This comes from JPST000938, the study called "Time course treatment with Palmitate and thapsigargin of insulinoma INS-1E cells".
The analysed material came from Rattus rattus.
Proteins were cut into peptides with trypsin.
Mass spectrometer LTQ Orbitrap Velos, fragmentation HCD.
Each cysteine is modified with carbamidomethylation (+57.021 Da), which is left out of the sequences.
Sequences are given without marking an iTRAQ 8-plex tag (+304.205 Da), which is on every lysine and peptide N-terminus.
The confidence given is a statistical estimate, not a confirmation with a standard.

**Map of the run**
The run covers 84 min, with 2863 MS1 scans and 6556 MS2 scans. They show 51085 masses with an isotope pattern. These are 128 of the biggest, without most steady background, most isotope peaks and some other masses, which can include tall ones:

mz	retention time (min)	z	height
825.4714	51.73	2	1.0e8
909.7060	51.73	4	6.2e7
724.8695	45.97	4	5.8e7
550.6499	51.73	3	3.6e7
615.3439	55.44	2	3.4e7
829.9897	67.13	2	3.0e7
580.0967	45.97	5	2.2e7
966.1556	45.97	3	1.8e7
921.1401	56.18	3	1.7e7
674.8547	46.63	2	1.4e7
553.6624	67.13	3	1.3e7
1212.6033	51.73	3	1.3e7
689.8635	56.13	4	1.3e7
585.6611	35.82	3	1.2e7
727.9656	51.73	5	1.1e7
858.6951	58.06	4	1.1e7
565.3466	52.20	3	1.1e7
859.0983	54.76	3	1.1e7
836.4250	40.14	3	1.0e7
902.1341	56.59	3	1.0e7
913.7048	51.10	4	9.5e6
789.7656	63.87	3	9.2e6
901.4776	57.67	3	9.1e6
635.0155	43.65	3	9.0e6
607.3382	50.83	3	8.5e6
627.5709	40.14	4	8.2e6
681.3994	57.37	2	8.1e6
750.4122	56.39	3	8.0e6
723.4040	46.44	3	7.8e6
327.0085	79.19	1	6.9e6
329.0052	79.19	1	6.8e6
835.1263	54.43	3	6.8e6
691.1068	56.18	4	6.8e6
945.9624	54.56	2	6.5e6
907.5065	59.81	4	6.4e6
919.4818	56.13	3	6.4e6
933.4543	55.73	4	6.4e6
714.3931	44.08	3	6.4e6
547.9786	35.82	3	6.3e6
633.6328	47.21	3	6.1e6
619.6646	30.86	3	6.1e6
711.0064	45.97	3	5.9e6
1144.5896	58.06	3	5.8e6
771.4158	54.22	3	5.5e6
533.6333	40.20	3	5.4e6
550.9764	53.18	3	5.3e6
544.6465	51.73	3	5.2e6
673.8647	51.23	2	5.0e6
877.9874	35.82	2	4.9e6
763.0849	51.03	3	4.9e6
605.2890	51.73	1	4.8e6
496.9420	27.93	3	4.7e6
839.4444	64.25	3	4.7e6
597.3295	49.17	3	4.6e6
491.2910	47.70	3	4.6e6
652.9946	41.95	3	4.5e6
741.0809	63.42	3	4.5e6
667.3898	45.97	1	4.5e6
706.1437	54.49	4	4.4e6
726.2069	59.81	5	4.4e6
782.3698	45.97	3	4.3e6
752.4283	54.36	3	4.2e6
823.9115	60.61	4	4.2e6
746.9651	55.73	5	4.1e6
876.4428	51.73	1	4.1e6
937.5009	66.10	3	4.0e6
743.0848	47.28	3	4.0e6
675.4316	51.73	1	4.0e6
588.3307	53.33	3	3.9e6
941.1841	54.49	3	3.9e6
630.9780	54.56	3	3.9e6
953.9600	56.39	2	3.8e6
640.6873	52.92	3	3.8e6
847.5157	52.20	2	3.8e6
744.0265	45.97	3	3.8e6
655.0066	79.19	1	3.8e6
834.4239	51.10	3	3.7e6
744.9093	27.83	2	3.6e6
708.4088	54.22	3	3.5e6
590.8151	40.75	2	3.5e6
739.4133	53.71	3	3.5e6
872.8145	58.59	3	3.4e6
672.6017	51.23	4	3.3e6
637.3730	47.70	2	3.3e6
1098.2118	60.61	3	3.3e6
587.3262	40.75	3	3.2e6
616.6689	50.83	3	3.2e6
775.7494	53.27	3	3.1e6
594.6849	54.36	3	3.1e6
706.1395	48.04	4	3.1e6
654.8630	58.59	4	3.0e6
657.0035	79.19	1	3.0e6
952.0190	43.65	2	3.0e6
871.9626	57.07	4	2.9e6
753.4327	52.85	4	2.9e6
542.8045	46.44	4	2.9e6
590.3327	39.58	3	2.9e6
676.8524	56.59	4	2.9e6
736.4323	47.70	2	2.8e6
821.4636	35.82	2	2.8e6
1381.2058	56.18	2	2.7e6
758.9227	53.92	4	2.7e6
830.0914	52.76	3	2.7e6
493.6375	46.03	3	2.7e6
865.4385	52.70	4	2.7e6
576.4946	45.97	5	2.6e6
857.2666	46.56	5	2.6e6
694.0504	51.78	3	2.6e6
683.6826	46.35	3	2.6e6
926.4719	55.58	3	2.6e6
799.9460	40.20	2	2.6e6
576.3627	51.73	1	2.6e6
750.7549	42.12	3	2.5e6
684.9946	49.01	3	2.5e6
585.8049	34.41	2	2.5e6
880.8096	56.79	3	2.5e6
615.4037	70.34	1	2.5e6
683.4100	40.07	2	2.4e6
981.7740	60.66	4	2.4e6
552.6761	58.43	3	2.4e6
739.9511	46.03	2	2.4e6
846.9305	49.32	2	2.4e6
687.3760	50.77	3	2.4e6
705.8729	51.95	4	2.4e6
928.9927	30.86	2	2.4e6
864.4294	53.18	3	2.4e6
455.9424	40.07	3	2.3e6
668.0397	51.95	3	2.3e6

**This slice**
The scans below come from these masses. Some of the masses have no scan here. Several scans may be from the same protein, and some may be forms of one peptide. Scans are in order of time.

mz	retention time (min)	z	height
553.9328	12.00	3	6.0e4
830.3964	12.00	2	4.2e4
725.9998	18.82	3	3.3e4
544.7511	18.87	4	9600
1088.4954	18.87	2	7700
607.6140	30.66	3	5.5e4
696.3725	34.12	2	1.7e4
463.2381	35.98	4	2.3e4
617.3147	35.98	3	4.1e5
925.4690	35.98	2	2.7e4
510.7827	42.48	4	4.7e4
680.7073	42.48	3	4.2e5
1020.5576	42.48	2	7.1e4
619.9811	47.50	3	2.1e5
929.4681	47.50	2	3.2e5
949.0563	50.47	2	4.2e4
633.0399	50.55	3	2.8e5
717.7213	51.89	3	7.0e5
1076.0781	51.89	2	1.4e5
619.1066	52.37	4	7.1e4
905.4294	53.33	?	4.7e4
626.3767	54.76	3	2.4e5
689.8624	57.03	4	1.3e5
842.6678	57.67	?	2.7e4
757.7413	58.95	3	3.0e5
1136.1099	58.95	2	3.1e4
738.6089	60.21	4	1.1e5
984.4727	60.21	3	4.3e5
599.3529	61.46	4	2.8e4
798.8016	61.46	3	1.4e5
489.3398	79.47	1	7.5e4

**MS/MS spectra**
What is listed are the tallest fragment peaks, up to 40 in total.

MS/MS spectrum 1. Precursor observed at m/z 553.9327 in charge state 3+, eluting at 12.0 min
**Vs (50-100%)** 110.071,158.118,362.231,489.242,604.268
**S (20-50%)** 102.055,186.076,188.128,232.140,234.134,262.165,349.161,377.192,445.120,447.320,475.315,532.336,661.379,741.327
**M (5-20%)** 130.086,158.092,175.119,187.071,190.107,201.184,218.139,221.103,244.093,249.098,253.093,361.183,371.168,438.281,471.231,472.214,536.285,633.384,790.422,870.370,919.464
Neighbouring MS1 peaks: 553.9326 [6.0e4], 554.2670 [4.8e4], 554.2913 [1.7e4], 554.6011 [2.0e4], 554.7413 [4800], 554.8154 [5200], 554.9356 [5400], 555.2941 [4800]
Sequences that fit:
- GIGEEEHDQEGR - 99%
Labelled peaks:
- 175.12: y1
- 232.14: y2
- 361.18: y3
- 489.24: y4
- 604.27: y5
- 741.33: y6
- 371.17: y6++
- 870.37: y7
- 362.23: b1
- 475.32: b2
- 532.34: b3
- 661.38: b4
- 790.42: b5
- 919.46: b6
- 158.09: y1-NH3
- 471.23: y4-H2O
- 472.21: y4-NH3
- 447.32: a2
- 633.38: a4
- 187.07: internal-GE
- 244.09: internal-DQ
- 253.09: internal-HD
- 102.06: Imm-E
- 110.07: Imm-H

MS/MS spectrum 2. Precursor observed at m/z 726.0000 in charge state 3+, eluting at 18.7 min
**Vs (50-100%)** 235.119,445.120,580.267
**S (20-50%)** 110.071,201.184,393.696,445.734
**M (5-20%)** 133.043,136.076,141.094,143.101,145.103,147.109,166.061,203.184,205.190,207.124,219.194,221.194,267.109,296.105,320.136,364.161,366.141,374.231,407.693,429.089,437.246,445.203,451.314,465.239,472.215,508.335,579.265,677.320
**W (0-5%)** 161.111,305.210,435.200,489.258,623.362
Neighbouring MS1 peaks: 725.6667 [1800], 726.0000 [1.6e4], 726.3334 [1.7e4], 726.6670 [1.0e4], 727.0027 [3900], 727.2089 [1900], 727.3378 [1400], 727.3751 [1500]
Sequences that fit:
- CDPHEATCYDDGK - 99%
Labelled peaks:
- 451.31: y1
- 508.34: y2
- 623.36: y3
- 465.24: b1
- 580.27: b2
- 677.32: b3
- 407.69: b4++
- 472.22: b5++
- 437.25: a1
- 364.16: internal-PHE
- 435.20: internal-PHEA
- 110.07: Imm-H
- 133.04: Imm-C(cam)
- 136.08: Imm-Y
- 305.21: cleaved tag

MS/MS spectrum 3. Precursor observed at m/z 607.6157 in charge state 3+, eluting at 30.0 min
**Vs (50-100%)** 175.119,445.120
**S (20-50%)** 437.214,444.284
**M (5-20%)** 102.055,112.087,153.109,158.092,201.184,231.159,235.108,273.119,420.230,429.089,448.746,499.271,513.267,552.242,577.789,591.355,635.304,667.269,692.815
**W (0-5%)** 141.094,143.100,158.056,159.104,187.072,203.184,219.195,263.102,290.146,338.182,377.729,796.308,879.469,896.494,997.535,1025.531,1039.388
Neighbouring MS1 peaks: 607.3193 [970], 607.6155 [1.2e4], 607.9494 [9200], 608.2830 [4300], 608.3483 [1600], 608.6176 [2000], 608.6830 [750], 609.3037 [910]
Sequences that fit:
- RFSSGGEEDDFDR - 99%
Labelled peaks:
- 175.12: y1
- 290.15: y2
- 437.21: y3
- 552.24: y4
- 667.27: y5
- 796.31: y6
- 1039.39: y9
- 231.16: b1++
- 420.23: b5++
- 896.49: b6
- 448.75: b6++
- 1025.53: b7
- 513.27: b7++
- 577.79: b8++
- 635.30: b9++
- 692.82: b10++
- 158.09: y1-NH3
- 273.12: y2-NH3
- 591.36: b2-NH3
- 879.47: b6-NH3
- 997.54: a7
- 187.07: internal-GE
- 235.11: internal-FS
- 263.10: internal-DF
- 102.06: Imm-E
- 112.09: Imm-R-NH3

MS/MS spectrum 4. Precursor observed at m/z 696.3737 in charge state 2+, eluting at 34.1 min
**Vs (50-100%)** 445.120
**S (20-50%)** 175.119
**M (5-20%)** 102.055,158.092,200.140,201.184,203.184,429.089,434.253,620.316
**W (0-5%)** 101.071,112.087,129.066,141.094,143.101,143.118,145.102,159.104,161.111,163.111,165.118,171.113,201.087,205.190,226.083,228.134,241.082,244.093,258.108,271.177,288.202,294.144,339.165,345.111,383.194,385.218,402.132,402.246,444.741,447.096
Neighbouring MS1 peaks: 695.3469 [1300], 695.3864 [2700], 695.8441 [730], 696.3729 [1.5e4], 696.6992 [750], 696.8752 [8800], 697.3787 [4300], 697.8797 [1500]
Sequences that fit:
- EEGLGAENLR - 99%
Labelled peaks:
- 175.12: y1
- 288.20: y2
- 402.25: y3
- 434.25: b1
- 620.32: b3
- 158.09: y1-NH3
- 271.18: y2-NH3
- 385.22: y3-NH3
- 102.06: Imm-E
- 112.09: Imm-R-NH3

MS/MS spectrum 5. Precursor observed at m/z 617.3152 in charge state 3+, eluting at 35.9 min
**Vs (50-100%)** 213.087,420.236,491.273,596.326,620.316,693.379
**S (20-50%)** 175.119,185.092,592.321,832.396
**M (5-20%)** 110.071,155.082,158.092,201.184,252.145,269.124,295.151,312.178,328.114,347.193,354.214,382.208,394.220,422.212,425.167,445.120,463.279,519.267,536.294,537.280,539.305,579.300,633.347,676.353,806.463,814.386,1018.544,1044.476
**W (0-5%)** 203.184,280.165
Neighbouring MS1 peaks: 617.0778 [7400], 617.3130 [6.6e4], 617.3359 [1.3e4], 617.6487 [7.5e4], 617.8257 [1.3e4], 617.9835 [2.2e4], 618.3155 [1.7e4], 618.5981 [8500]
Sequences that fit:
- DAEPDPDLPGGGLHR - 99%
Labelled peaks:
- 175.12: y1
- 312.18: y2
- 539.31: y5
- 596.33: y6
- 693.38: y7
- 347.19: y7++
- 806.46: y8
- 1018.54: y10
- 420.24: b1
- 491.27: b2
- 620.32: b3
- 832.40: b5
- 1044.48: b7
- 158.09: y1-NH3
- 295.15: y2-NH3
- 579.30: y6-NH3
- 676.35: y7-NH3
- 814.39: b5-H2O
- 463.28: a2
- 592.32: a3
- 155.08: internal-PG
- 185.09: internal-PD-CO
- 213.09: internal-PD
- 269.12: internal-PGGG
- 328.11: internal-DPD
- 382.21: internal-PGGGL
- 425.17: internal-PDPD
- 519.27: internal-PGGGLH
- 110.07: Imm-H

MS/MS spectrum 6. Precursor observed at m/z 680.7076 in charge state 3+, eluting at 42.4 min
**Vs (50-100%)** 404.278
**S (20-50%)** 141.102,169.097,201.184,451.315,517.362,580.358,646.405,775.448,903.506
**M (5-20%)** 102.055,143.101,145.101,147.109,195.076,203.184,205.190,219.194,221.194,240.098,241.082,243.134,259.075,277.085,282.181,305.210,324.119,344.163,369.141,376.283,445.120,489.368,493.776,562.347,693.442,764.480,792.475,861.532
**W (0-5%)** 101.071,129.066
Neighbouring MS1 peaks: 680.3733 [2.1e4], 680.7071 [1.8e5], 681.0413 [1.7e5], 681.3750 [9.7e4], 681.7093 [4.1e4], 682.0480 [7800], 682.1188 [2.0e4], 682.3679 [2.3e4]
Sequences that fit:
- VIEEQM[+15.9949]EPALEK - 99%
Labelled peaks:
- 451.32: y1
- 580.36: y2
- 693.44: y3
- 764.48: y4
- 861.53: y5
- 404.28: b1
- 517.36: b2
- 646.41: b3
- 775.45: b4
- 903.51: b5
- 562.35: y2-H2O
- 376.28: a1
- 489.37: a2
- 141.10: internal-PA-CO
- 169.10: internal-PA
- 243.13: internal-IE
- 259.08: internal-M[+15.9949]E-H2O
- 277.09: internal-M[+15.9949]E
- 282.18: internal-PAL
- 101.07: Imm-Q
- 102.06: Imm-E
- 305.21: cleaved tag

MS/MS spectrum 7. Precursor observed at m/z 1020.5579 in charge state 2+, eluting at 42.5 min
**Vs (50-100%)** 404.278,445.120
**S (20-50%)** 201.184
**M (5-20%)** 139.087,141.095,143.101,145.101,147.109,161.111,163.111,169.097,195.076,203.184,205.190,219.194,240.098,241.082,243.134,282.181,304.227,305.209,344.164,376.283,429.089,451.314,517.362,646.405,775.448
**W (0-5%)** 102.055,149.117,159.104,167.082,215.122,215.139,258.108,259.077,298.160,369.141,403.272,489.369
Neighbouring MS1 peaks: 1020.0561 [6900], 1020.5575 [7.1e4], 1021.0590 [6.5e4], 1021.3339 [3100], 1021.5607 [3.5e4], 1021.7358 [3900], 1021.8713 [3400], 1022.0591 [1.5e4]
Same neutral mass as scan 6, at another charge and at about the same time. Shared peaks include that scan's b1, b2, b3, b4 and y1.
Sequences that fit:
- VIEEQM[+15.9949]EPALEK - 90%
Labelled peaks:
- 451.31: y1
- 404.28: b1
- 517.36: b2
- 646.41: b3
- 775.45: b4
- 376.28: a1
- 489.37: a2
- 282.18: internal-PAL
- 102.06: Imm-E
- 305.21: cleaved tag

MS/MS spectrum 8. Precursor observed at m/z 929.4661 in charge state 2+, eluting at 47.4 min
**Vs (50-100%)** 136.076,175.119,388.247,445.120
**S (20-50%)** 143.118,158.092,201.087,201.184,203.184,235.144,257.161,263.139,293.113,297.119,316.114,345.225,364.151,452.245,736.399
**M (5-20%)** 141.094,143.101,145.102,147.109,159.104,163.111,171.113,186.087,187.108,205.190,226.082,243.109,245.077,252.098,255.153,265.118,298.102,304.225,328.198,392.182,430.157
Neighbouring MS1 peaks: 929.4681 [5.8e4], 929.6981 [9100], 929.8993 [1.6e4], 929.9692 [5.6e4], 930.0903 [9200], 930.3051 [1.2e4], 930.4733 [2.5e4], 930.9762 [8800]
Sequences that fit:
- M[+15.9949]IQNAEDVYEAVR - 90%
Labelled peaks:
- 175.12: y1
- 345.23: y3
- 736.40: y6
- 452.25: b1
- 158.09: y1-NH3
- 257.16: y2-NH3
- 328.20: y3-NH3
- 298.10: internal-AED-H2O
- 316.11: internal-AED
- 364.15: internal-YEA
- 392.18: internal-VYE
- 430.16: internal-NAED
- 136.08: Imm-Y

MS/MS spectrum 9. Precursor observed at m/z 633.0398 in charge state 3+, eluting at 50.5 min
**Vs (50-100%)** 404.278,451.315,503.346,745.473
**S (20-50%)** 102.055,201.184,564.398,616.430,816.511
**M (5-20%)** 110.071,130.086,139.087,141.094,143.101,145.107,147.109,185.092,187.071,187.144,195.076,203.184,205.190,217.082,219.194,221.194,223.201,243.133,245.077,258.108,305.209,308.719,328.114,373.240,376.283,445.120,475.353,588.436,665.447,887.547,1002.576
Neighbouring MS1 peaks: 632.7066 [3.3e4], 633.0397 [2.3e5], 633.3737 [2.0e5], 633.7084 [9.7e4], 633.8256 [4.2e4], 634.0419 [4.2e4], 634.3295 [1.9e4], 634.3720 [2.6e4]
Sequences that fit:
- VVLEAADETTLK - 99%
Labelled peaks:
- 451.32: y1
- 564.40: y2
- 665.45: y3
- 404.28: b1
- 503.35: b2
- 616.43: b3
- 745.47: b4
- 816.51: b5
- 887.55: b6
- 1002.58: b7
- 376.28: a1
- 475.35: a2
- 588.44: a3
- 187.07: internal-AD
- 217.08: internal-DE-CO
- 243.13: internal-LE
- 245.08: internal-DE
- 258.11: internal-AAD
- 102.06: Imm-E
- 305.21: cleaved tag

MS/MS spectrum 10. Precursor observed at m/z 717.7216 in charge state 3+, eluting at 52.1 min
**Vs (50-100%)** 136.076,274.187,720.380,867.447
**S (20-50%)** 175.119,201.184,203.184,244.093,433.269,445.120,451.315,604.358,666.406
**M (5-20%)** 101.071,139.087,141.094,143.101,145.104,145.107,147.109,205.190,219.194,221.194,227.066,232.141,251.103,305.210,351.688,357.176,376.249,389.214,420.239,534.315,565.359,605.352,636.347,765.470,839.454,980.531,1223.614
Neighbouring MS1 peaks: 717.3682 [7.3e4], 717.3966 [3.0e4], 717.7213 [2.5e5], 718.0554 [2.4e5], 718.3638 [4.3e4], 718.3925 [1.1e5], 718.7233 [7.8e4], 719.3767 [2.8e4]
Sequences that fit:
- QTADFLQDYVTNK - 99%
Labelled peaks:
- 451.32: y1
- 565.36: y2
- 666.41: y3
- 765.47: y4
- 433.27: b1
- 534.32: b2
- 605.35: b3
- 720.38: b4
- 867.45: b5
- 980.53: b6
- 1223.61: b8
- 839.45: a5
- 244.09: internal-QD
- 357.18: internal-LQD
- 389.21: internal-FLQ
- 101.07: Imm-Q
- 136.08: Imm-Y
- 305.21: cleaved tag

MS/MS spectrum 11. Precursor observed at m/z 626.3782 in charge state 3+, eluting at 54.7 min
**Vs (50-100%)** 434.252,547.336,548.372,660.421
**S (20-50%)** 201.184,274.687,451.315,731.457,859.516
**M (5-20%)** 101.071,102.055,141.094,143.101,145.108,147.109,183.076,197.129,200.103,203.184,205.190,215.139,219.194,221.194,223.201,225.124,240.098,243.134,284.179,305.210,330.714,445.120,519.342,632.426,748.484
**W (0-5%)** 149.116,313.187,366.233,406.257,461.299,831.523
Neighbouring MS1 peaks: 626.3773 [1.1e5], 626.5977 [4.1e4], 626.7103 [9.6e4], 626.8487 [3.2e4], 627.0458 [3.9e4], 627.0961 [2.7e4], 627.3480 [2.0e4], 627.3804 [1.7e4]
Sequences that fit:
- ELIAQLELDPK - 99%
Labelled peaks:
- 451.32: y1
- 548.37: y2
- 274.69: y2++
- 434.25: b1
- 547.34: b2
- 660.42: b3
- 731.46: b4
- 859.52: b5
- 406.26: a1
- 519.34: a2
- 632.43: a3
- 831.52: a5
- 200.10: internal-AQ
- 215.14: internal-LE-CO
- 225.12: internal-LE-H2O
- 243.13: internal-LE
- 313.19: internal-IAQ
- 101.07: Imm-Q
- 102.06: Imm-E
- 305.21: cleaved tag

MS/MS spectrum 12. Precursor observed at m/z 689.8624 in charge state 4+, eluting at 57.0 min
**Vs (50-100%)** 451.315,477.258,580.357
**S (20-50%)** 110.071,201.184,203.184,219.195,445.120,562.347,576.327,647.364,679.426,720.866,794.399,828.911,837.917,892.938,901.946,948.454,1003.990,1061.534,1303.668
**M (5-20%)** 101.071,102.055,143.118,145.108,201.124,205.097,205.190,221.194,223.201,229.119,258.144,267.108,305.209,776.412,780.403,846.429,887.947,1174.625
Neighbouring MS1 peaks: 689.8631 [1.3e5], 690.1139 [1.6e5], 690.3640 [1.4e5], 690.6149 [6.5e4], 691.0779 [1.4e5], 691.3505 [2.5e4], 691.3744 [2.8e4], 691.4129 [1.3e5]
Sequences that fit:
- GDVAEGDLIEHFSQFGAVEK - 99%
Labelled peaks:
- 451.32: y1
- 580.36: y2
- 679.43: y3
- 477.26: b2
- 576.33: b3
- 647.36: b4
- 776.41: b5
- 948.45: b7
- 1061.53: b8
- 1174.63: b9
- 1303.67: b10
- 720.87: b11++
- 794.40: b12++
- 837.92: b13++
- 901.95: b14++
- 1003.99: b16++
- 562.35: y2-H2O
- 828.91: b13-H2O++
- 892.94: b14-H2O++
- 201.12: internal-DL-CO
- 205.10: internal-FG
- 229.12: internal-DL
- 267.11: internal-EH
- 101.07: Imm-Q
- 102.06: Imm-E
- 110.07: Imm-H
- 305.21: cleaved tag

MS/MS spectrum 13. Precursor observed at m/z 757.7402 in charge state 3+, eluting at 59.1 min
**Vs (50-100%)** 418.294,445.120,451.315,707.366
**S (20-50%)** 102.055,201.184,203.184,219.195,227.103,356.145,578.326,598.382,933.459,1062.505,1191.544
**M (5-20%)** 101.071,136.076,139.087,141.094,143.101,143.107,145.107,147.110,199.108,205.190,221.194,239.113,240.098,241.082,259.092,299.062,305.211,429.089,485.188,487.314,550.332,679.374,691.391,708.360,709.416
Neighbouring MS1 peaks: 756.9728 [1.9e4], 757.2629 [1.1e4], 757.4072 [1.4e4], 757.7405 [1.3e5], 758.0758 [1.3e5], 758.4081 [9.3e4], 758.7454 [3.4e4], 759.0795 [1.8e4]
Sequences that fit:
- LCEPEEELLQQFK - 99%
Labelled peaks:
- 451.32: y1
- 598.38: y2
- 418.29: b1
- 578.33: b2
- 707.37: b3
- 933.46: b5
- 1062.51: b6
- 1191.54: b7
- 709.42: y3-NH3
- 550.33: a2
- 679.37: a3
- 199.11: internal-EP-CO
- 227.10: internal-EP
- 241.08: internal-EE-H2O
- 259.09: internal-EE
- 356.15: internal-EPE
- 485.19: internal-EPEE
- 101.07: Imm-Q
- 102.06: Imm-E
- 305.21: cleaved tag
- 708.36: b3 iso1

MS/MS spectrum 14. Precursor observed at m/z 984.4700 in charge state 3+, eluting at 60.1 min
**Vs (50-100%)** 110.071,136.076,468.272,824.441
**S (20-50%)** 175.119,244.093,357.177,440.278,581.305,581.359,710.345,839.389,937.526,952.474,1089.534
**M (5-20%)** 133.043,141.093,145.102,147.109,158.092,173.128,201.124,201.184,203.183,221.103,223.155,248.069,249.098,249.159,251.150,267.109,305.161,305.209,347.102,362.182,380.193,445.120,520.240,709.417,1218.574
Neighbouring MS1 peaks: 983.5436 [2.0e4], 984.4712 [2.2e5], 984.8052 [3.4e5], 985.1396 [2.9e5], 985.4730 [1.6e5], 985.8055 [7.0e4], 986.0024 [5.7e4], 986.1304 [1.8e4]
Sequences that fit:
- YIQDIYSCGETVEHLEESTAFR - 99%
Labelled peaks:
- 175.12: y1
- 581.31: y5
- 710.35: y6
- 839.39: y7
- 952.47: y8
- 1089.53: y9
- 1218.57: y10
- 468.27: b1
- 581.36: b2
- 709.42: b3
- 824.44: b4
- 937.53: b5
- 158.09: y1-NH3
- 305.16: y2-NH3
- 440.28: a1
- 173.13: internal-TV-CO
- 201.12: internal-TV
- 223.16: internal-HL-CO
- 244.09: internal-QD
- 248.07: internal-SC
- 249.10: internal-EH-H2O
- 251.15: internal-HL
- 267.11: internal-EH
- 347.10: internal-CGE
- 357.18: internal-IQD
- 362.18: internal-EHL-H2O
- 380.19: internal-EHL
- 520.24: internal-QDIY
- 110.07: Imm-H
- 133.04: Imm-C(cam)
- 136.08: Imm-Y
- 305.21: cleaved tag

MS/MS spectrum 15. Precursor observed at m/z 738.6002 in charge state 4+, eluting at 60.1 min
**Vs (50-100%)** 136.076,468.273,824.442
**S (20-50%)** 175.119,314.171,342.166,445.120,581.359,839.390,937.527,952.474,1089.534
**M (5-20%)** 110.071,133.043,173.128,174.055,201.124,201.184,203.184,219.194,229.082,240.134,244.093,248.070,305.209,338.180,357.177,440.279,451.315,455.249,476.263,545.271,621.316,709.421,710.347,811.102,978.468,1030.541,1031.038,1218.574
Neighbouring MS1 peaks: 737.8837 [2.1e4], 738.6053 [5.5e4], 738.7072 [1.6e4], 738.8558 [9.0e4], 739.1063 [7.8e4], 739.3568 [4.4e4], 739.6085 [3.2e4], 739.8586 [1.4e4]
Same neutral mass as scan 14, at another charge and at about the same time. Shared peaks include scan 14's b4, b5, y1, y6, y7, y8, y9 and y10.
Sequences that fit:
- YIQDIYSCGETVEHLEESTAFR - 90%
Labelled peaks:
- 175.12: y1
- 710.35: y6
- 839.39: y7
- 952.47: y8
- 1089.53: y9
- 545.27: y9++
- 1218.57: y10
- 468.27: b1
- 581.36: b2
- 709.42: b3
- 824.44: b4
- 937.53: b5
- 476.26: y4-H2O
- 440.28: a1
- 173.13: internal-TV-CO
- 201.12: internal-TV
- 244.09: internal-QD
- 248.07: internal-SC
- 357.18: internal-IQD
- 110.07: Imm-H
- 133.04: Imm-C(cam)
- 136.08: Imm-Y
- 305.21: cleaved tag

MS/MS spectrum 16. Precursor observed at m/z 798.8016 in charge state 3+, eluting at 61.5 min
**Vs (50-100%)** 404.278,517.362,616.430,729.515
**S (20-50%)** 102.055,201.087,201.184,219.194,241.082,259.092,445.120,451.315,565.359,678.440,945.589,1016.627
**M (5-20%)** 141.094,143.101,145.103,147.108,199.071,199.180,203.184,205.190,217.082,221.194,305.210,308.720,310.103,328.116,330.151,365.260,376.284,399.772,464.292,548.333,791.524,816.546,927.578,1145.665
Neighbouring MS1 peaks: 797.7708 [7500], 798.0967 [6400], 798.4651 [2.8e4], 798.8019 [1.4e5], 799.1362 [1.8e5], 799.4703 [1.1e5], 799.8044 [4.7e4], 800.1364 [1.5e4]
Sequences that fit:
- VIVLSEAEEESLILNK - 99%
Labelled peaks:
- 451.32: y1
- 565.36: y2
- 678.44: y3
- 791.52: y4
- 404.28: b1
- 517.36: b2
- 616.43: b3
- 729.52: b4
- 816.55: b5
- 945.59: b6
- 1016.63: b7
- 1145.67: b8
- 548.33: y2-NH3
- 927.58: b6-H2O
- 376.28: a1
- 199.07: internal-SE-H2O
- 201.09: internal-EA
- 217.08: internal-SE
- 241.08: internal-EE-H2O
- 259.09: internal-EE
- 102.06: Imm-E
- 305.21: cleaved tag

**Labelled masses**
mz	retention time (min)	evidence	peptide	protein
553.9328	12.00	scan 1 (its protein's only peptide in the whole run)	GIGEEEHDQEGR	Apex1 (rests on one peptide)
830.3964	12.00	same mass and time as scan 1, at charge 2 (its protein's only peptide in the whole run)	GIGEEEHDQEGR	Apex1 (rests on one peptide)
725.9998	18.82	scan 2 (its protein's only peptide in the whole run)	CDPHEATCYDDGK	Fn1 (rests on one peptide)
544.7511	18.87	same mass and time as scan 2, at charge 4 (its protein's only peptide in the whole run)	CDPHEATCYDDGK	Fn1 (rests on one peptide)
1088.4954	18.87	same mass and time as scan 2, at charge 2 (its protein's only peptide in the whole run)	CDPHEATCYDDGK	Fn1 (rests on one peptide)
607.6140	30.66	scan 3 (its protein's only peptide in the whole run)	RFSSGGEEDDFDR	Ablim3 (rests on one peptide)
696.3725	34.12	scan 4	EEGLGAENLR	Acaca
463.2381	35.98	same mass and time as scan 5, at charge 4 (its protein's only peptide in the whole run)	DAEPDPDLPGGGLHR	Zfp593 (rests on one peptide)
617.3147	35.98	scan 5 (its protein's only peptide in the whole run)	DAEPDPDLPGGGLHR	Zfp593 (rests on one peptide)
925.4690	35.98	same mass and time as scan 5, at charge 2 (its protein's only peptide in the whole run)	DAEPDPDLPGGGLHR	Zfp593 (rests on one peptide)
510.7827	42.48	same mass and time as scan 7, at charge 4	VIEEQM[+15.9949]EPALEK	Lrpprc
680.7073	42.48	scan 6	VIEEQM[+15.9949]EPALEK	Lrpprc
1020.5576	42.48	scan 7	VIEEQM[+15.9949]EPALEK	Lrpprc
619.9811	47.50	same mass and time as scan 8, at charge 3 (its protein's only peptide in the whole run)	M[+15.9949]IQNAEDVYEAVR	Htra2 (rests on one peptide)
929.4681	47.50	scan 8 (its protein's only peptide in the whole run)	M[+15.9949]IQNAEDVYEAVR	Htra2 (rests on one peptide)
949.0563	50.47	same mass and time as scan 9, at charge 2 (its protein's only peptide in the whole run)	VVLEAADETTLK	Ptrhd1 (rests on one peptide)
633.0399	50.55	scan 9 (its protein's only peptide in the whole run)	VVLEAADETTLK	Ptrhd1 (rests on one peptide)
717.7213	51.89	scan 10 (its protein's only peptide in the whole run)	QTADFLQDYVTNK	Akap8l (rests on one peptide)
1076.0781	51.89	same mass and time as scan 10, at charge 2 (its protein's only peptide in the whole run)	QTADFLQDYVTNK	Akap8l (rests on one peptide)
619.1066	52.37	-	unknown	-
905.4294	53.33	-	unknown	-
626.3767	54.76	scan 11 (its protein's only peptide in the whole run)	ELIAQLELDPK	Ngef (rests on one peptide)
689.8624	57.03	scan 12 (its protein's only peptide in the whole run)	GDVAEGDLIEHFSQFGAVEK	Hnrnpa0 (rests on one peptide)
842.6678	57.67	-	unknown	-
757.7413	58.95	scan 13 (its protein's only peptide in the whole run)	LCEPEEELLQQFK	Lemd3 (rests on one peptide)
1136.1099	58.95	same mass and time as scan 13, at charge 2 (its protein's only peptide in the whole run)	LCEPEEELLQQFK	Lemd3 (rests on one peptide)
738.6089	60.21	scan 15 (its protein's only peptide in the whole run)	YIQDIYSCGETVEHLEESTAFR	Cdc23 (rests on one peptide)
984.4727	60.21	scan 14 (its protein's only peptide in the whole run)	YIQDIYSCGETVEHLEESTAFR	Cdc23 (rests on one peptide)
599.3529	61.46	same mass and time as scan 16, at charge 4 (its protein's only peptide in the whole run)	VIVLSEAEEESLILNK	Nup88 (rests on one peptide)
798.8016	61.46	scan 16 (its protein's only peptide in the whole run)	VIVLSEAEEESLILNK	Nup88 (rests on one peptide)
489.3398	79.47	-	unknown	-